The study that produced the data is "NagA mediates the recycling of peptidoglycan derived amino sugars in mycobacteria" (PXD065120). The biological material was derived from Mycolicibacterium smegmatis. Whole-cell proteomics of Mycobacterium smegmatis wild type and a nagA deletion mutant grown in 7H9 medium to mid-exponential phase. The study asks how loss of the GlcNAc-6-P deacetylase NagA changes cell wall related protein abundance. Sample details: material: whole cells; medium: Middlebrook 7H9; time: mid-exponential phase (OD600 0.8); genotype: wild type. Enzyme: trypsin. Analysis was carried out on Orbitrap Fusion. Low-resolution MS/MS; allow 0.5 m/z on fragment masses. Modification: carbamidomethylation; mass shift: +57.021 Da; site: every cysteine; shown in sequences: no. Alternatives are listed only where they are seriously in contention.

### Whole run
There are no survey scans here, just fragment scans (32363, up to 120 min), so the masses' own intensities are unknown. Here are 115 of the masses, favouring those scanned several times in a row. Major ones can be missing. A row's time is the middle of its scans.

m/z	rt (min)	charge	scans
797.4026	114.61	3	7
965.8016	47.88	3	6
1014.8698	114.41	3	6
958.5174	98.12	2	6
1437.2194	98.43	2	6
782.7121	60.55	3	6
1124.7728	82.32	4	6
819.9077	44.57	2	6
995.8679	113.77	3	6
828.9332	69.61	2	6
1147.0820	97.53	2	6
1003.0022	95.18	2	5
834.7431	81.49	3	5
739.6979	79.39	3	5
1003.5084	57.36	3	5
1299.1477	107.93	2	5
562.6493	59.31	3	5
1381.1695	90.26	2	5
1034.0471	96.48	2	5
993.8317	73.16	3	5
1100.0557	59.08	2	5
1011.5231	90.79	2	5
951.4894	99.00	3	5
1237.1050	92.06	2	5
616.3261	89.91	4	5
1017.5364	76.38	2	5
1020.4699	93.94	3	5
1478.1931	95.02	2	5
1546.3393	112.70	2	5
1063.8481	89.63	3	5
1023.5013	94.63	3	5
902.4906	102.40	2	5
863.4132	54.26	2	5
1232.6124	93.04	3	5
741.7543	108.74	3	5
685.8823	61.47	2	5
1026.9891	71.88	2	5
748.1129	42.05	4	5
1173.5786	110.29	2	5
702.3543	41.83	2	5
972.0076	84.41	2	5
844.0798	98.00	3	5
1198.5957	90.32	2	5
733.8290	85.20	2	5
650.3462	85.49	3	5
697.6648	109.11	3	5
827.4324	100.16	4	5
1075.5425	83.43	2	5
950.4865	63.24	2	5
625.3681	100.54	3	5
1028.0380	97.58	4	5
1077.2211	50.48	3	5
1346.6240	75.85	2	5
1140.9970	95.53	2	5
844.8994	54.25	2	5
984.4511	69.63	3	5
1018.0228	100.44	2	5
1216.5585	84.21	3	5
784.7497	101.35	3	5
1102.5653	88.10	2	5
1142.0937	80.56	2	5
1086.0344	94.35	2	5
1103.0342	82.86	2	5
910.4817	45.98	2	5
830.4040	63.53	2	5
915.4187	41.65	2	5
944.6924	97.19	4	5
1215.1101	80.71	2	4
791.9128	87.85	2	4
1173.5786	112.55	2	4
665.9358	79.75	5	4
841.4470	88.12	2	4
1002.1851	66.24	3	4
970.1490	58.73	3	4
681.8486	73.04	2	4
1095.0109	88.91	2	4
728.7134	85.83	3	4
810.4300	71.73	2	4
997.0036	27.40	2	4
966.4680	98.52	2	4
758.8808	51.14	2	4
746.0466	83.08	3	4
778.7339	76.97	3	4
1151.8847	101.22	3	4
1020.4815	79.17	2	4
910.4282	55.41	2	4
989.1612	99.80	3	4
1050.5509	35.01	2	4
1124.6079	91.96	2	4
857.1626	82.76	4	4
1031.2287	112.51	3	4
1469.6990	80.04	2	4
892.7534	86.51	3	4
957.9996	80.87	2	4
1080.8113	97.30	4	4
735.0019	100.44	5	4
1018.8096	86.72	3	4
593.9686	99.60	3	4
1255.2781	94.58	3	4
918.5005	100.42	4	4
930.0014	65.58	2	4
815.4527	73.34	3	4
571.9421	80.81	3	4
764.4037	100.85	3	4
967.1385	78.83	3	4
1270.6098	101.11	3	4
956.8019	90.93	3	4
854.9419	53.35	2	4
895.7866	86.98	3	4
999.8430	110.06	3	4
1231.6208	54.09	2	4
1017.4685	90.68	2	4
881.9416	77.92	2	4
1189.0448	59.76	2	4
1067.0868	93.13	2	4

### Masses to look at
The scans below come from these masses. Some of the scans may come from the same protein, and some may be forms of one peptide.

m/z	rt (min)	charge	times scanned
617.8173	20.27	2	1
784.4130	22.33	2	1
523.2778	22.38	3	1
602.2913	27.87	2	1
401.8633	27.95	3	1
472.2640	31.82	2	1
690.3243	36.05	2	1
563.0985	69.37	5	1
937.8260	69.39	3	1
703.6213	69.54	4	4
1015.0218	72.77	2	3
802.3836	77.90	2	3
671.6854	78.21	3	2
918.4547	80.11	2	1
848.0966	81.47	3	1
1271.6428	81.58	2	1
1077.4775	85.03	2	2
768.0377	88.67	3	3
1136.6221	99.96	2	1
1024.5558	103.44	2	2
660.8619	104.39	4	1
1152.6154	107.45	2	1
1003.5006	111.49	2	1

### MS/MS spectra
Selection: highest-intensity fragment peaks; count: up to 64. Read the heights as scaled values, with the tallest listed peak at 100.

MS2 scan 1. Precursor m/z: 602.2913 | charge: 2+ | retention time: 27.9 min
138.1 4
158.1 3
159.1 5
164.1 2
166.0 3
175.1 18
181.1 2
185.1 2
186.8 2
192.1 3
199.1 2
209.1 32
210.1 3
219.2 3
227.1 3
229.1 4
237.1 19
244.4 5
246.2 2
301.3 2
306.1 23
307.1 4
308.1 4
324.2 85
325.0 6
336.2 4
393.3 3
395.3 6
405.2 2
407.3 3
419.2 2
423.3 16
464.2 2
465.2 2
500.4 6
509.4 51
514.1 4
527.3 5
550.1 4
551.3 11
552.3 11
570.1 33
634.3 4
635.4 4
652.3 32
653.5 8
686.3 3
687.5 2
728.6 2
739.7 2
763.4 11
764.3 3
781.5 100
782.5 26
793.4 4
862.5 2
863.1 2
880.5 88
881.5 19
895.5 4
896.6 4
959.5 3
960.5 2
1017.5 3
First choice: DAHVETSAFAR
Estimated confidence: 99%
Source protein: DNA-directed RNA polymerase subunit beta' (rpoC, A0QS66)
Fragment annotation:
mz,ion
175.1,y1
246.2,y2
393.3,y3
551.3,y5
652.3,y6
781.5,y7
880.5,y8
1017.5,y9
509.4,y9++
324.2,b3
423.3,b4
552.3,b5
158.1,y1-NH3
229.1,y2-NH3
634.3,y6-H2O
763.4,y7-H2O
862.5,y8-H2O
306.1,b3-H2O
405.2,b4-H2O
793.4,b8-H2O
159.1,a2
395.3,a4
653.5,y6 13C
782.5,y7 13C
881.5,y8 13C

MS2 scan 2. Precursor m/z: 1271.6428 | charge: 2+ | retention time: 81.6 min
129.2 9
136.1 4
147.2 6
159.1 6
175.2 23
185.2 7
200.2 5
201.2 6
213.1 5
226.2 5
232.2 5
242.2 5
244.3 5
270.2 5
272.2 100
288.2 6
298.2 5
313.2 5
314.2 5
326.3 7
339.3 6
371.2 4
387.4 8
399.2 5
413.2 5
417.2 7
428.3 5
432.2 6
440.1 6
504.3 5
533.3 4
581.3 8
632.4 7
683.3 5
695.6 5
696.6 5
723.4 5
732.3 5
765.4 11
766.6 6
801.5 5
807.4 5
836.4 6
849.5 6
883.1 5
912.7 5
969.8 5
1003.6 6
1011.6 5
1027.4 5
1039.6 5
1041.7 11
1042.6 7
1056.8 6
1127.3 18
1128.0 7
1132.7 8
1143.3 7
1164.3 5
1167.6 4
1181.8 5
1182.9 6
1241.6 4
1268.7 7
First choice: DTVTGEESKLDVTGVFVAIGHDPR
Estimated confidence: 90%
Source protein: Thioredoxin reductase (trxB, I7FW12)
Fragment annotation:
mz,ion
175.2,y1
272.2,y2
387.4,y3
581.3,y5
765.4,y7
1011.6,y9
1167.6,y11
1268.7,y12
417.2,b4
732.3,b7
298.2,b3-H2O
399.2,b4-H2O
1127.3,b22-H2O++
288.2,a3
766.6,y7 13C

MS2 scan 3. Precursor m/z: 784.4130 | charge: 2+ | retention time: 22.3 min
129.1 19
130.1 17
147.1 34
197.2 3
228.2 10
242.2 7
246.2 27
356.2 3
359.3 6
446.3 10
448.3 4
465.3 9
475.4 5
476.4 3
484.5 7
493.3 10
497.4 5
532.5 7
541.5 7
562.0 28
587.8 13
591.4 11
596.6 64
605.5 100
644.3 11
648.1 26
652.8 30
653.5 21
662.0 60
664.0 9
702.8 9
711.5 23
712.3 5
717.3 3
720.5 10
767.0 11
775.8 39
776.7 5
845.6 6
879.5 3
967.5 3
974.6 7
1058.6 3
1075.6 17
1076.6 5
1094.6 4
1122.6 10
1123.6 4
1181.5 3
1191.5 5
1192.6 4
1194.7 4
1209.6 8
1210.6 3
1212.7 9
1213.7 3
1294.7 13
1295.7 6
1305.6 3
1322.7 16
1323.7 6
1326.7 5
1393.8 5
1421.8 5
First choice: GALNHTERNESLVK
Estimated confidence: 99%
Source protein: DNA-directed RNA polymerase subunit beta' (rpoC, A0QS66)
Fragment annotation:
mz,ion
147.1,y1
246.2,y2
359.3,y3
446.3,y4
845.6,y7
974.6,y8
1075.6,y9
1212.7,y10
1326.7,y11
664.0,y11++
720.5,y12++
129.1,b2
242.2,b3
356.2,b4
493.3,b5
879.5,b8
1122.6,b10
562.0,b10++
1209.6,b11
605.5,b11++
1322.7,b12
662.0,b12++
228.2,y2-H2O
1058.6,y9-NH3
1194.7,y10-H2O
475.4,b5-H2O
1191.5,b11-H2O
596.6,b11-H2O++
1305.6,b12-NH3
652.8,b12-H2O++
465.3,a5
1094.6,a10
1181.5,a11
1294.7,a12
1393.8,a13
711.5,b13++ or y12-H2O++
775.8,p-H2O++
1076.6,y9 13C
1123.6,b10 13C
1210.6,b11 13C
1213.7,y10 13C
1323.7,b12 13C

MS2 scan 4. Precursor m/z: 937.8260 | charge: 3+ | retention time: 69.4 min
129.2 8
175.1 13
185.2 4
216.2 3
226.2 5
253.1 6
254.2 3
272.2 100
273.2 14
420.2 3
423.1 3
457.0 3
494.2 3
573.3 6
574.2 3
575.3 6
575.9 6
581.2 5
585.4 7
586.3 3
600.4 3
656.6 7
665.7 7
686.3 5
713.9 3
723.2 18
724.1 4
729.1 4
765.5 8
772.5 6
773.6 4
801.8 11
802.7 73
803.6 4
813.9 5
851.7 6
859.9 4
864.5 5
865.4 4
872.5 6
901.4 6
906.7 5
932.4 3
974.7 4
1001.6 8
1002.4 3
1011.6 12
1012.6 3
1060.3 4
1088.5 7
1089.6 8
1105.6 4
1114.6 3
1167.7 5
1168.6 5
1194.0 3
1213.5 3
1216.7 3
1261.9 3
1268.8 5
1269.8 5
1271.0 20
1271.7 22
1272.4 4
Against scan 2, the neutral mass is about 269.19 Da heavier. The peaks in common include scan 2's y1, y2, y5, y7, y9, y11 and y12. Moved by the same mass: scan 2's b4 to 686.3 (b6 here), b7 to 1001.6 (b9 here).
First choice: LRDTVTGEESKLDVTGVFVAIGHDPR
Estimated confidence: 99%
Source protein: Thioredoxin reductase (trxB, I7FW12)
Fragment annotation:
mz,ion
175.1,y1
272.2,y2
581.2,y5
765.5,y7
864.5,y8
1011.6,y9
1167.7,y11
1268.8,y12
1271.7,y24++
585.4,b5
686.3,b6
872.5,b8
1001.6,b9
1088.5,b10
1216.7,b11
723.2,b13++
772.5,b14++
851.7,b16++
974.7,b18++
1271.0,b24++
586.3,b5 13C
1002.4,b9 13C
1012.6,y9 13C
1269.8,y12 13C

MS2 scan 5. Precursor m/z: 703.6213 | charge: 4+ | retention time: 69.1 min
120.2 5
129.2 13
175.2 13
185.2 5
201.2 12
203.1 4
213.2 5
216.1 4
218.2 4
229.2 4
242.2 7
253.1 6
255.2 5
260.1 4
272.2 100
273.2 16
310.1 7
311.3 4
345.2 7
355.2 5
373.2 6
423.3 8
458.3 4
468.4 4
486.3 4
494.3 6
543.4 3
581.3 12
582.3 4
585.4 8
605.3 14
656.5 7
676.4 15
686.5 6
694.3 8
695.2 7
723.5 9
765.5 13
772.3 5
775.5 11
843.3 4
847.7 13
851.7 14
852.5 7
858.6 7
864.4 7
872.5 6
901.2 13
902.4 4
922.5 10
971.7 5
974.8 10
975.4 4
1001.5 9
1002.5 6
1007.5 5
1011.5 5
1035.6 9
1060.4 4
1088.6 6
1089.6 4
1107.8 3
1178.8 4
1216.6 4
The same neutral mass as scan 4, in a different charge state and at about the same time. Recurring here: that scan's b16++, b18++, y1, y2, y5, y7, y8 and y9.
First choice: LRDTVTGEESKLDVTGVFVAIGHDPR
Estimated confidence: 99%
Source protein: Thioredoxin reductase (trxB, I7FW12)
Fragment annotation:
mz,ion
175.2,y1
272.2,y2
581.3,y5
694.3,y6
765.5,y7
864.4,y8
1011.5,y9
486.3,b4
585.4,b5
686.5,b6
872.5,b8
1001.5,b9
1088.6,b10
1216.6,b11
851.7,b16++
901.2,b17++
974.8,b18++
847.7,b24+++
255.2,y2-NH3
676.4,y6-H2O
242.2,a2
458.3,a4
120.2,Imm-F
582.3,y5 13C
1002.5,b9 13C
1089.6,b10 13C

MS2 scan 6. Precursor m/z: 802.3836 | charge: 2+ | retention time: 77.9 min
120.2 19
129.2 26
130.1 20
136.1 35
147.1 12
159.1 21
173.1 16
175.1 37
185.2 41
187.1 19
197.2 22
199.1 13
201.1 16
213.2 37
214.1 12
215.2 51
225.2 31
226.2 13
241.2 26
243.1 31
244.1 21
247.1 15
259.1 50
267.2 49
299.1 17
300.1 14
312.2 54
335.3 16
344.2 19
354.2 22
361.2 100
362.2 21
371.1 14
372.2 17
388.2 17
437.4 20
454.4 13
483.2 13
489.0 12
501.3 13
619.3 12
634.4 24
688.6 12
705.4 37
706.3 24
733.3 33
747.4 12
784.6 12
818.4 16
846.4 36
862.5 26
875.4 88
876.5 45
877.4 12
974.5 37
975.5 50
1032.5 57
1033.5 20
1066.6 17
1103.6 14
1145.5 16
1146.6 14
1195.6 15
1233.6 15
First choice: ELEEEVGLAASDWR
Estimated confidence: 99%
Source protein: NTP pyrophosphohydrolase including oxidative damage repair enzymes (MSMEI_3655, I7G3I3)
Fragment annotation:
mz,ion
175.1,y1
361.2,y2
634.4,y5
705.4,y6
818.4,y7
875.4,y8
974.5,y9
1103.6,y10
243.1,b2
372.2,b3
501.3,b4
225.2,b2-H2O
354.2,b3-H2O
483.2,b4-H2O
215.2,a2
344.2,a3 or y2-NH3
159.1,Imm-W
362.2,y2 13C
876.5,y8 13C

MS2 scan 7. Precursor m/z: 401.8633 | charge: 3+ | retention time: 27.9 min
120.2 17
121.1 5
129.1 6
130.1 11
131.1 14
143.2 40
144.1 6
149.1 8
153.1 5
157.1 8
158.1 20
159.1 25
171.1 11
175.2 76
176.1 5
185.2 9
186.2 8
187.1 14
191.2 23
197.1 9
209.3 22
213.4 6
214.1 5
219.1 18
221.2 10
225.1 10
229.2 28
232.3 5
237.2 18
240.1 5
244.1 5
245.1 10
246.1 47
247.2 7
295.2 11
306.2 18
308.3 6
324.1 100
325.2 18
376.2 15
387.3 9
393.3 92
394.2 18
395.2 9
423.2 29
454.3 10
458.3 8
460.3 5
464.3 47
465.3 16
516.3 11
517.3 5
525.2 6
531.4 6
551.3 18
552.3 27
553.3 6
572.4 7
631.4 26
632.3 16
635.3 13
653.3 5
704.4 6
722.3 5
Same neutral mass as scan 1, in a different charge state and at about the same time. The peaks in common include that scan's b3, b4, b5, y1, y2, y3 and y5.
First choice: DAHVETSAFAR
Estimated confidence: 99%
Source protein: DNA-directed RNA polymerase subunit beta' (rpoC, A0QS66)
Fragment annotation:
mz,ion
175.2,y1
246.1,y2
393.3,y3
464.3,y4
551.3,y5
187.1,b2
324.1,b3
423.2,b4
552.3,b5
653.3,b6
157.1,y1-H2O
158.1,y1-NH3
229.2,y2-NH3
376.2,y3-NH3
306.2,b3-H2O
722.3,b7-H2O
159.1,a2
635.3,b6-H2O or y6-NH3
120.2,Imm-F
394.2,y3 13C
465.3,y4 13C
553.3,b5 13C

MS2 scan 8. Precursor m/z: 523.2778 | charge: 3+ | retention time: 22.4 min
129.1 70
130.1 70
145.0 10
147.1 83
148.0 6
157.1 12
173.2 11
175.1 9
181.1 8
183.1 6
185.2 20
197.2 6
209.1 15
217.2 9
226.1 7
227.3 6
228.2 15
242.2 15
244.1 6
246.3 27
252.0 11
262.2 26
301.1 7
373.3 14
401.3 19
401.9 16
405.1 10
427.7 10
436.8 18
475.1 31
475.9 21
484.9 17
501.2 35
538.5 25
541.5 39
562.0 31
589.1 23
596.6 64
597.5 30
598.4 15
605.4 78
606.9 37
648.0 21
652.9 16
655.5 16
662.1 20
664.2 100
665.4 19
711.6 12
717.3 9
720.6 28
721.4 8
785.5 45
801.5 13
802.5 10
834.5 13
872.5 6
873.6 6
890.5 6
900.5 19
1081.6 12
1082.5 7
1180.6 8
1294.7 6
The same neutral mass as scan 3, at another charge and at about the same time. Shared peaks include scan 3's b3, b10++, b11++, b12++, y1, y2, y11++ and y12++.
First choice: GALNHTERNESLVK
Estimated confidence: 99%
Source protein: DNA-directed RNA polymerase subunit beta' (rpoC, A0QS66)
Fragment annotation:
mz,ion
147.1,y1
246.3,y2
538.5,y9++
606.9,y10++
405.1,y10+++
664.2,y11++
720.6,y12++
129.1,b2
242.2,b3
562.0,b10++
605.4,b11++
662.1,b12++
130.1,y1-NH3
228.2,y2-H2O
652.9,b12-H2O++
711.6,b13++ or y12-H2O++

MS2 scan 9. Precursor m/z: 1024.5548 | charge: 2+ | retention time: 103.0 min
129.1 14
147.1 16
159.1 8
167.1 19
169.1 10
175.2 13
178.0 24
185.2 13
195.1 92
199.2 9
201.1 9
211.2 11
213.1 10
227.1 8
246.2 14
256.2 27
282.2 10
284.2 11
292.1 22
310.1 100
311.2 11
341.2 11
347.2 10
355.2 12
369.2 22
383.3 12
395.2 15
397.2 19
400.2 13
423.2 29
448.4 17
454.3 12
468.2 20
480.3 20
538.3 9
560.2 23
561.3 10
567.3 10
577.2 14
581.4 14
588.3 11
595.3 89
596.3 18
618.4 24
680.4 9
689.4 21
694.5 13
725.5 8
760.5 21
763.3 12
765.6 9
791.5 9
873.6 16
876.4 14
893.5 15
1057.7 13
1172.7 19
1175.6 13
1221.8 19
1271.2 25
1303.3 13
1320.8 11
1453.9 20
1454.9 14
First choice: GHDLGDPAIDALLAAGITTVK
Estimated confidence: 99%
Source protein: DNA-directed RNA polymerase subunit beta' (rpoC, A0QS66)
Fragment annotation:
mz,ion
147.1,y1
246.2,y2
347.2,y3
448.4,y4
618.4,y6
689.4,y7
760.5,y8
873.6,y9
1057.7,y11
1172.7,y12
1453.9,y15
195.1,b2
310.1,b3
423.2,b4
480.3,b5
595.3,b6
763.3,b8
876.4,b9
1175.6,b12
680.4,b14++
129.1,y1-H2O
292.1,b3-H2O
577.2,b6-H2O
167.1,a2
282.2,a3
395.2,a4
567.3,a6
596.3,b6 13C
1454.9,y15 13C

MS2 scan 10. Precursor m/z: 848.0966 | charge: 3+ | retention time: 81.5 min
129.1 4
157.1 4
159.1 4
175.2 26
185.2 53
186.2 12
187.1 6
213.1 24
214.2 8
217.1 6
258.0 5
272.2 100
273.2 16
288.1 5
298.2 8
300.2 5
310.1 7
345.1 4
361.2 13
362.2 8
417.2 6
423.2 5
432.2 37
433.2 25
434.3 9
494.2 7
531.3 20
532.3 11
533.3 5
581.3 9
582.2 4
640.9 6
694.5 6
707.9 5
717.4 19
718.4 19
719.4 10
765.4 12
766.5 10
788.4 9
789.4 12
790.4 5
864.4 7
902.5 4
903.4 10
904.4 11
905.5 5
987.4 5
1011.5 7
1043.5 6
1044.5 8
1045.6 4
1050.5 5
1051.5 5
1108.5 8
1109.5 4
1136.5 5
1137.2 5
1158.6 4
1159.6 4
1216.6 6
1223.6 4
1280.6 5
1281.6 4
Same neutral mass as scan 2, at another charge and at about the same time. Recurring here: scan 2's b4, y1, y2, y5, y7 and y9.
First choice: DTVTGEESKLDVTGVFVAIGHDPR
Estimated confidence: 90%
Source protein: Thioredoxin reductase (trxB, I7FW12)
Fragment annotation:
mz,ion
175.2,y1
272.2,y2
581.3,y5
694.5,y6
765.4,y7
864.4,y8
1011.5,y9
217.1,b2
417.2,b4
157.1,y1-H2O
789.4,y15-H2O++
298.2,b3-H2O
1043.5,b10-NH3
1158.6,b11-NH3
288.1,a3
582.2,y5 13C

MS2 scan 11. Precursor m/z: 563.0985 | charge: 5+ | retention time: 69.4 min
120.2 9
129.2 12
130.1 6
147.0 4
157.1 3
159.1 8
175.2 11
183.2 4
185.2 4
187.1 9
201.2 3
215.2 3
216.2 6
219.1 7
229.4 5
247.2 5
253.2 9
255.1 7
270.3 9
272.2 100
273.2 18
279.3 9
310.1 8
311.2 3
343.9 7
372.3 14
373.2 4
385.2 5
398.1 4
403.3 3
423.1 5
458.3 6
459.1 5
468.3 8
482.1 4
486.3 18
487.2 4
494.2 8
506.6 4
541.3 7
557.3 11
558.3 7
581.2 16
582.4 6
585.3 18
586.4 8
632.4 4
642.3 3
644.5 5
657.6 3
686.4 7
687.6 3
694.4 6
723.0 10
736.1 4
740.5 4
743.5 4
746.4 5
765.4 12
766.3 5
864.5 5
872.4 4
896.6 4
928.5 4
Same neutral mass as scan 5, in a different charge state and at about the same time. The peaks in common include that scan's b6, b8, y1, y2, y5, y6, y7 and y8.
First choice: LRDTVTGEESKLDVTGVFVAIGHDPR
Estimated confidence: 99%
Source protein: Thioredoxin reductase (trxB, I7FW12)
Fragment annotation:
mz,ion
175.2,y1
272.2,y2
581.2,y5
694.4,y6
765.4,y7
864.5,y8
270.3,b2
385.2,b3
486.3,b4
585.3,b5
686.4,b6
743.5,b7
372.3,b7++
872.4,b8
723.0,b13++
157.1,y1-H2O
253.2,b2-NH3
468.3,b4-H2O
557.3,a5
120.2,Imm-F
487.2,b4 13C
582.4,y5 13C
586.4,b5 13C
766.3,y7 13C

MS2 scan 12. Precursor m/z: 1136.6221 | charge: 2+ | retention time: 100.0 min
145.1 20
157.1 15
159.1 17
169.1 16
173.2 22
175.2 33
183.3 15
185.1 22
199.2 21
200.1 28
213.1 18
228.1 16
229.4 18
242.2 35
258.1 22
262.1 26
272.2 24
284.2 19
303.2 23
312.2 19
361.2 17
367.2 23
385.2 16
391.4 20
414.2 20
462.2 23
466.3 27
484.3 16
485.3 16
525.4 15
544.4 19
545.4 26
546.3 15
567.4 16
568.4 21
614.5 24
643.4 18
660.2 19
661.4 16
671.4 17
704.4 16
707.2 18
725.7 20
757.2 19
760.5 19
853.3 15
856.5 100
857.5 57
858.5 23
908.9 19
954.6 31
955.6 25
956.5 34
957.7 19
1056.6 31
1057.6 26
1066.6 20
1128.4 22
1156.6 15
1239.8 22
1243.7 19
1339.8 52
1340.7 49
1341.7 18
First choice: IINDLAERFPMIVVAQTVDK
Estimated confidence: 90%
Source protein: DNA-directed RNA polymerase subunit beta' (rpoC, A0QS66)
Fragment annotation:
mz,ion
262.1,y2
361.2,y3
462.2,y4
760.5,y7
956.5,b17++
643.4,y6-H2O
954.6,y9-H2O
199.2,a2

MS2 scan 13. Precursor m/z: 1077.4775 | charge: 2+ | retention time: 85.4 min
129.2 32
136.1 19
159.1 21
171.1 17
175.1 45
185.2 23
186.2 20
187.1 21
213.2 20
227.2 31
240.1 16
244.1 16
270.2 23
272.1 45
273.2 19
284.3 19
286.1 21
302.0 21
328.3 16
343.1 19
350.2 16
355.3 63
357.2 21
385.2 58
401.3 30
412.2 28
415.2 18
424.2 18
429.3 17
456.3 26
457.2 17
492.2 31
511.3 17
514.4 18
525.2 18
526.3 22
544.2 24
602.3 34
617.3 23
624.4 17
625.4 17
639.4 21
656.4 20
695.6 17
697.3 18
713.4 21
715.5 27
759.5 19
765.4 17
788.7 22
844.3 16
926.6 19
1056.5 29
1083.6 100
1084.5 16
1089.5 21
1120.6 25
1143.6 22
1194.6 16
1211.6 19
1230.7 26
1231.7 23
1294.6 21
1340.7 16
First choice: DAPEQGVYSSPAEAIM[+15.9949]AMDR
Estimated confidence: 85%
Could also be: DAPEQGVYSSPAEAIMAM[+15.9949]DR - 5%
Same sequence; the site is what is uncertain.
Source protein: DNA-directed RNA polymerase subunit beta' (rpoC, A0QS66)
Fragment annotation (best match):
mz,ion
175.1,y1
492.2,y4
639.4,y5
1120.6,y10
1294.6,y12
187.1,b2
284.3,b3
697.3,b7
272.1,y2-H2O
159.1,a2
385.2,a4
136.1,Imm-Y

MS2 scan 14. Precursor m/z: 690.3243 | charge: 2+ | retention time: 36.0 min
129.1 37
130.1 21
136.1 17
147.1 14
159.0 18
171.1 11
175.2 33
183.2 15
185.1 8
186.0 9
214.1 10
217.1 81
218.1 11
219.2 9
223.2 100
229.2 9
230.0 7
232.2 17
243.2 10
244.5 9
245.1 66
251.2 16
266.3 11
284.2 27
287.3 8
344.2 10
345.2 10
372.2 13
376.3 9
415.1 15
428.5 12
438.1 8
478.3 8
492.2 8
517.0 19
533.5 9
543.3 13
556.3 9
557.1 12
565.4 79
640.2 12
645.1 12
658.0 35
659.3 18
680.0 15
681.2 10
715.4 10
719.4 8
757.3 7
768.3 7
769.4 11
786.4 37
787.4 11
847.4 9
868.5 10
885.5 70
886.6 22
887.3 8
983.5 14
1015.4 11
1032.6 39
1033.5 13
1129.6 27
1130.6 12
First choice: SYPFVNEQMHK
Estimated confidence: 99%
Source protein: DNA-directed RNA polymerase subunit beta' (rpoC, A0QS66)
Fragment annotation:
mz,ion
147.1,y1
284.2,y2
415.1,y3
543.3,y4
786.4,y6
885.5,y7
1032.6,y8
517.0,y8++
1129.6,y9
565.4,y9++
251.2,b2
129.1,y1-H2O
266.3,y2-H2O
768.3,y6-H2O
769.4,y6-NH3
478.3,b4-NH3
223.2,a2
136.1,Imm-Y
787.4,y6 13C
886.6,y7 13C
1033.5,y8 13C
1130.6,y9 13C

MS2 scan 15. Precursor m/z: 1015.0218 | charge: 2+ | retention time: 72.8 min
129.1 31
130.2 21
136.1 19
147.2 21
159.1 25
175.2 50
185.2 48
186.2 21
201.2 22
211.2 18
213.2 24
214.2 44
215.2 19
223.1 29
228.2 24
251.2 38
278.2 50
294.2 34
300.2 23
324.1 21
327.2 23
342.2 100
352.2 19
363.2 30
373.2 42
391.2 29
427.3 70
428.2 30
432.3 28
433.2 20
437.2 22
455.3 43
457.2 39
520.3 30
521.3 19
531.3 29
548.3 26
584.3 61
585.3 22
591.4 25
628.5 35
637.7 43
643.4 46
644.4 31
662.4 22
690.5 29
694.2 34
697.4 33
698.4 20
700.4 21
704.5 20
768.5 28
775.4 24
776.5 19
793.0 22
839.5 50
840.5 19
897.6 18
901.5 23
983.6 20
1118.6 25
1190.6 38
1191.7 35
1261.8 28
First choice: M[+15.9949]GHIELAAPVTHIWYFK
Estimated confidence: 99%
Source protein: DNA-directed RNA polymerase subunit beta' (rpoC, A0QS66)
Fragment annotation:
mz,ion
147.2,y1
294.2,y2
457.2,y3
643.4,y4
1190.6,y9
1261.8,y10
342.2,b3
455.3,b4
584.3,b5
697.4,b6
768.5,b7
839.5,b8
129.1,y1-H2O
324.1,b3-H2O
437.2,b4-H2O
1118.6,b11-H2O
427.3,a4
136.1,Imm-Y
159.1,Imm-W
585.3,b5 13C
840.5,b8 13C
1191.7,y9 13C

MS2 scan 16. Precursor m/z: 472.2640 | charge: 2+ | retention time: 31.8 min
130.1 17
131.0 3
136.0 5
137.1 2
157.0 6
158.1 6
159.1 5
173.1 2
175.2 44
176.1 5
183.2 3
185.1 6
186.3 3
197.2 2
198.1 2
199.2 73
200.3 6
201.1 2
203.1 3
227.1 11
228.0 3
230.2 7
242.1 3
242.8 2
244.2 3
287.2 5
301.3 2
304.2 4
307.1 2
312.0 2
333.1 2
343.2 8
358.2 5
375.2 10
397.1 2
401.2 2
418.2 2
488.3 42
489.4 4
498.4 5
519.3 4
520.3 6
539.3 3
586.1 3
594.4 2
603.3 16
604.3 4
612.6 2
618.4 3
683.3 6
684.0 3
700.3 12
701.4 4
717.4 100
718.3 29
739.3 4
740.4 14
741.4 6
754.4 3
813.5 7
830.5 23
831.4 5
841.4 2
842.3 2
First choice: IINDLAER
Estimated confidence: 99%
Source protein: DNA-directed RNA polymerase subunit beta' (rpoC, A0QS66)
Fragment annotation:
mz,ion
175.2,y1
304.2,y2
375.2,y3
488.3,y4
603.3,y5
717.4,y6
830.5,y7
227.1,b2
287.2,y2-NH3
358.2,y3-NH3
700.3,y6-NH3
813.5,y7-NH3
199.2,a2
489.4,y4 13C
604.3,y5 13C
701.4,y6-NH3 13C
718.3,y6 13C
831.4,y7 13C

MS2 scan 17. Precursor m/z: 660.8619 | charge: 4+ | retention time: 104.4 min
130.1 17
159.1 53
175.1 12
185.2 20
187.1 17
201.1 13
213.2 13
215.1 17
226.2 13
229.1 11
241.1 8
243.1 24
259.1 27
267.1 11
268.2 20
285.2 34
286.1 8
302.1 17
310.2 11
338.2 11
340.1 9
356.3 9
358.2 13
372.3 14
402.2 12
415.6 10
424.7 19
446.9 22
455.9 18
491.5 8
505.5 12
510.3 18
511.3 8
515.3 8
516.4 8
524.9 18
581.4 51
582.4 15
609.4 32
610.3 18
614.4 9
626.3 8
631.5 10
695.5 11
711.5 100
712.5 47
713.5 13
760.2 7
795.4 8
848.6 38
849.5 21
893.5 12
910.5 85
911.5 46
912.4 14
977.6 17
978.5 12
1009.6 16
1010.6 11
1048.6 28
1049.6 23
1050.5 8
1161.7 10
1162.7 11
First choice: QRPQVWDVLEEVIAEHPVLLNR
Estimated confidence: 99%
Source protein: DNA-directed RNA polymerase subunit beta' (rpoC, A0QS66)
Fragment annotation:
mz,ion
175.1,y1
402.2,y3
515.3,y4
614.4,y5
711.5,y6
356.3,y6++
848.6,y7
977.6,y8
1048.6,y9
524.9,y9++
1161.7,y10
581.4,y10++
695.5,y12++
760.2,y13++
285.2,b2
510.3,b4
609.4,b5
795.4,b6
910.5,b7
455.9,b7++
1009.6,b8
505.5,b8++
626.3,b10++
267.1,b2-H2O
893.5,b7-NH3
159.1,Imm-W
511.3,b4 13C
712.5,y6 13C
849.5,y7 13C
911.5,b7 13C
978.5,y8 13C
1010.6,b8 13C
1049.6,y9 13C

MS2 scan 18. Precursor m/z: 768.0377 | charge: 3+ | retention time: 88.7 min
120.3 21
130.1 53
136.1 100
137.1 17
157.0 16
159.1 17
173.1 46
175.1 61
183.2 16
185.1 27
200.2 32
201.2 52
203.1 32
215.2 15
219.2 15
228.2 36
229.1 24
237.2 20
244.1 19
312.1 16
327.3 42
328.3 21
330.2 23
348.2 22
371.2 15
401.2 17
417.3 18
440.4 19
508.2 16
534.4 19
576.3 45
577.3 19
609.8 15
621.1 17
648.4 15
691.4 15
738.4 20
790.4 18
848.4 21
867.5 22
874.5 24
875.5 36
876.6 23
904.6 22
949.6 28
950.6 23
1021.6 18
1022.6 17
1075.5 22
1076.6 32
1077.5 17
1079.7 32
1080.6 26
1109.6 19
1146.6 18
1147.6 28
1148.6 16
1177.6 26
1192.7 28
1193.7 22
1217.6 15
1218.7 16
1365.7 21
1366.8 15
First choice: TTYTSLDGVFAAGDLVDHTYR
Estimated confidence: 90%
Source protein: Thioredoxin reductase (trxB, I7FW12)
Fragment annotation:
mz,ion
175.1,y1
576.3,y4
691.4,y5
790.4,y6
1075.5,y9
1146.6,y10
1217.6,y11
203.1,b2
157.0,y1-H2O
185.1,b2-H2O
348.2,b3-H2O
534.4,b10-H2O++
120.3,Imm-F
136.1,Imm-Y
577.3,y4 13C

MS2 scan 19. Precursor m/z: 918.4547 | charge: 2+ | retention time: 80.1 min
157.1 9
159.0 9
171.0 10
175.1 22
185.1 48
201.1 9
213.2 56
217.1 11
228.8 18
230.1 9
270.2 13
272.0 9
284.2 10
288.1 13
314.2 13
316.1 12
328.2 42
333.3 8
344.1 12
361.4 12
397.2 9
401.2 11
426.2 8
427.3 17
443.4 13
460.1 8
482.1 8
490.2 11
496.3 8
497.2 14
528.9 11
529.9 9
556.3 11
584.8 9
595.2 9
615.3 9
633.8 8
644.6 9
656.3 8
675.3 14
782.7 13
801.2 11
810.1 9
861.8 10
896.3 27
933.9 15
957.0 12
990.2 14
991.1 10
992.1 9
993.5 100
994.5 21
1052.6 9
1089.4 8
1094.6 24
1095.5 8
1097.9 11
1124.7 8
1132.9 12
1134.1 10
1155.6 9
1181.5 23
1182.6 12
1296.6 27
First choice: VLVDLDSTPGFSDESVR
Estimated confidence: 98%
Source protein: NTP pyrophosphohydrolase including oxidative damage repair enzymes (MSMEI_3655, I7G3I3)
Fragment annotation:
mz,ion
175.1,y1
361.4,y3
490.2,y4
896.3,y8
993.5,y9
1094.6,y10
1181.5,y11
1296.6,y12
213.2,b2
427.3,b4
157.1,y1-H2O
675.3,y6-NH3
185.1,a2
284.2,a3
994.5,y9 13C
1095.5,y10 13C
1182.6,y11 13C

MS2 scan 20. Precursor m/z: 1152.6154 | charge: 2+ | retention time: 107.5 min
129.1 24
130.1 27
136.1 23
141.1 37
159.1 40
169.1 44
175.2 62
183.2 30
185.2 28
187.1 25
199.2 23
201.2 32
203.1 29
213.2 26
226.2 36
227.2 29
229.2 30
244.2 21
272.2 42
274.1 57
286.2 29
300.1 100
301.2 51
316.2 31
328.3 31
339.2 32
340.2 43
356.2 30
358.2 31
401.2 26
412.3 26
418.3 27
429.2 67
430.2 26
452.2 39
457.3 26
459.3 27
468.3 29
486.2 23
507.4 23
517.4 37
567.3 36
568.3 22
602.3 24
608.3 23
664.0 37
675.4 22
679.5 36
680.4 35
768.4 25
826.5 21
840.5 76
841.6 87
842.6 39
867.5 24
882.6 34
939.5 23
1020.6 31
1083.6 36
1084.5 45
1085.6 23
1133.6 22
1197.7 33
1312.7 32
First choice: LWELPAGLLDLGGEPPEVTAAR
Estimated confidence: 90%
Source protein: NTP pyrophosphohydrolase including oxidative damage repair enzymes (MSMEI_3655, I7G3I3)
Fragment annotation:
mz,ion
175.2,y1
418.3,y4
517.4,y5
840.5,y8
1083.6,y11
300.1,b2
429.2,b3
229.2,y2-NH3
272.2,a2
401.2,a3 or y4-NH3
159.1,Imm-W
430.2,b3 13C

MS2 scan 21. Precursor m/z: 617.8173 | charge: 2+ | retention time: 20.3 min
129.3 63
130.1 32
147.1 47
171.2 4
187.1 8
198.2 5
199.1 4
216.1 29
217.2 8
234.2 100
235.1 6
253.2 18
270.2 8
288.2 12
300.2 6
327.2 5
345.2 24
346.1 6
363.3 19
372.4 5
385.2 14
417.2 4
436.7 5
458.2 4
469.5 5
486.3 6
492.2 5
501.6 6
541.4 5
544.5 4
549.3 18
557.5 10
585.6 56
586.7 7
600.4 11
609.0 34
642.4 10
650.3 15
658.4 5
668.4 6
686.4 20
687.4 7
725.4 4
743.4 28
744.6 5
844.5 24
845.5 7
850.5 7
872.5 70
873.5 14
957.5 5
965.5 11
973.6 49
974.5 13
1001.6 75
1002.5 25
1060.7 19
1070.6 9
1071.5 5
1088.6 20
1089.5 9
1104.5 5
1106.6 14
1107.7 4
Relative to scan 5, this peptide measures about 1576.84 Da lighter. Shared peaks include scan 5's b4, b5, b6, b8, b9 and b10.
First choice: LRDTVTGEESK
Estimated confidence: 99%
Source protein: Thioredoxin reductase (trxB, I7FW12)
Fragment annotation:
mz,ion
147.1,y1
234.2,y2
363.3,y3
492.2,y4
549.3,y5
650.3,y6
850.5,y8
965.5,y9
270.2,b2
385.2,b3
486.3,b4
585.6,b5
686.4,b6
743.4,b7
872.5,b8
436.7,b8++
1001.6,b9
1088.6,b10
129.3,y1-H2O
216.1,y2-H2O
345.2,y3-H2O
1104.5,y10-NH3
253.2,b2-NH3
668.4,b6-H2O
725.4,b7-H2O
1070.6,b10-H2O
658.4,a6
844.5,a8
973.6,a9
609.0,p-H2O++
586.7,b5 13C
687.4,b6 13C
744.6,b7 13C
873.5,b8 13C
1002.5,b9 13C
1089.5,b10 13C

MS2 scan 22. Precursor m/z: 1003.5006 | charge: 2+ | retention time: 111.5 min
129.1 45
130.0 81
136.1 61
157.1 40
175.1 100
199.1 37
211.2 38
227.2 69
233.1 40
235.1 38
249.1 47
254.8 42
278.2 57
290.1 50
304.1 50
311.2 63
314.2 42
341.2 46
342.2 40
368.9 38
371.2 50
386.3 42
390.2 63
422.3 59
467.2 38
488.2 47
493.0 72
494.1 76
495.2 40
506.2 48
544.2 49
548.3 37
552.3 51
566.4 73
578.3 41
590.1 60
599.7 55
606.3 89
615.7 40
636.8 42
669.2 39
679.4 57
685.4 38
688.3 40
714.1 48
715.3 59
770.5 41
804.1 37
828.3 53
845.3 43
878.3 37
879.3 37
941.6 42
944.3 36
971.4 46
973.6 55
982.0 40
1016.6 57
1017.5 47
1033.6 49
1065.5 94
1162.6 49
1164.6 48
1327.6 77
First choice: IIYFAAYVITSVDDEMR
Estimated confidence: 90%
Source protein: DNA-directed RNA polymerase subunit beta' (rpoC, A0QS66)
Fragment annotation:
mz,ion
175.1,y1
1065.5,y9
1164.6,y10
1327.6,y11
227.2,b2
390.2,b3
679.4,b6
941.6,b8
157.1,y1-H2O
199.1,a2
136.1,Imm-Y

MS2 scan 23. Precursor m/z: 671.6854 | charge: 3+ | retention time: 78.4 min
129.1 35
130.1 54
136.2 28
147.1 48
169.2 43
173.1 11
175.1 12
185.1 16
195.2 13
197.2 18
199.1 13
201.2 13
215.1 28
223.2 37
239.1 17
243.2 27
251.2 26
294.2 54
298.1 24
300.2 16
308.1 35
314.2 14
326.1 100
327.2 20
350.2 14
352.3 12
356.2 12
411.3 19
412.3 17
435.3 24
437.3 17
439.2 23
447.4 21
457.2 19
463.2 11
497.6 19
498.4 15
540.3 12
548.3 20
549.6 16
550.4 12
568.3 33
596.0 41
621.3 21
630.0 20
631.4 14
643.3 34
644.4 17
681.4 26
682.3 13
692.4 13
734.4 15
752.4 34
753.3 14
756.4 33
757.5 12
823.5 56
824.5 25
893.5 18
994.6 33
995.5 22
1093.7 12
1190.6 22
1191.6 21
Compared with scan 15, the neutral mass is about 15.99 Da lighter. Shared peaks include scan 15's y1, y2, y3, y4 and y9. Shifted by that mass: that scan's b3 to 326.1, b5 to 568.3, b6 to 681.4, b7 to 752.4, b8 to 823.5.
First choice: MGHIELAAPVTHIWYFK
Estimated confidence: 99%
Source protein: DNA-directed RNA polymerase subunit beta' (rpoC, A0QS66)
Fragment annotation:
mz,ion
147.1,y1
294.2,y2
457.2,y3
643.3,y4
756.4,y5
893.5,y6
447.4,y6++
994.6,y7
1093.7,y8
1190.6,y9
596.0,y9++
631.4,y10++
326.1,b3
568.3,b5
681.4,b6
752.4,b7
823.5,b8
129.1,y1-H2O
130.1,y1-NH3
308.1,b3-H2O
734.4,b7-H2O
411.3,a4
540.3,a5
439.2,b4 or y3-H2O
136.2,Imm-Y
644.4,y4 13C
682.3,b6 13C
753.3,b7 13C
757.5,y5 13C
824.5,b8 13C
995.5,y7 13C

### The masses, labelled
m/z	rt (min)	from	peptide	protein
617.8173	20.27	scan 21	LRDTVTGEESK	trxB
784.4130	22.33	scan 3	GALNHTERNESLVK	rpoC
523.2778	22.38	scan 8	GALNHTERNESLVK	rpoC
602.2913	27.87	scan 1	DAHVETSAFAR	rpoC
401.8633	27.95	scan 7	DAHVETSAFAR	rpoC
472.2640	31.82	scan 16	IINDLAER	rpoC
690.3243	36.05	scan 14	SYPFVNEQMHK	rpoC
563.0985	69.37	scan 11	LRDTVTGEESKLDVTGVFVAIGHDPR	trxB
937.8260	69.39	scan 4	LRDTVTGEESKLDVTGVFVAIGHDPR	trxB
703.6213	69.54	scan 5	LRDTVTGEESKLDVTGVFVAIGHDPR	trxB
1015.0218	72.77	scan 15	M[+15.9949]GHIELAAPVTHIWYFK	rpoC
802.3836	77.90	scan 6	ELEEEVGLAASDWR	NTP pyrophosphohydrolase including oxidative damage repair enzymes (I7G3I3)
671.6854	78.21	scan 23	MGHIELAAPVTHIWYFK	rpoC
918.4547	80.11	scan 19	VLVDLDSTPGFSDESVR	NTP pyrophosphohydrolase including oxidative damage repair enzymes (I7G3I3)
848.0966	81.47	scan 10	DTVTGEESKLDVTGVFVAIGHDPR	trxB
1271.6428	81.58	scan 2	DTVTGEESKLDVTGVFVAIGHDPR	trxB
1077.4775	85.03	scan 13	DAPEQGVYSSPAEAIM[+15.9949]AMDR (site uncertain)	rpoC
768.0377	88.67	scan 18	TTYTSLDGVFAAGDLVDHTYR	trxB
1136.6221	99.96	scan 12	IINDLAERFPMIVVAQTVDK	rpoC
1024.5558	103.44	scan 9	GHDLGDPAIDALLAAGITTVK	rpoC
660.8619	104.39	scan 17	QRPQVWDVLEEVIAEHPVLLNR	rpoC
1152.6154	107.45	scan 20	LWELPAGLLDLGGEPPEVTAAR	NTP pyrophosphohydrolase including oxidative damage repair enzymes (I7G3I3)
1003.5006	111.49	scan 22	IIYFAAYVITSVDDEMR	rpoC

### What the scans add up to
- Scans 1, 3, 7, 8, 9, 12, 13, 14, 15, 16, 17, 22 and 23: 10 peptides of DNA-directed RNA polymerase subunit beta' (rpoC, A0QS66). These scans cover residues 92-108, 128-144, 479-500, 605-624, 679-689, 695-714, 762-775, 912-922 and 940-960 of its 1317 residues.
- Scans 2, 4, 5, 10, 11, 18 and 21: 4 peptides of Thioredoxin reductase (trxB, I7FW12). These scans cover residues 220-245 and 267-287 of its 311 residues.
- Scans 6, 19 and 20: 3 peptides of NTP pyrophosphohydrolase including oxidative damage repair enzymes (MSMEI_3655, I7G3I3). These scans cover residues 71-123 of its 206 residues.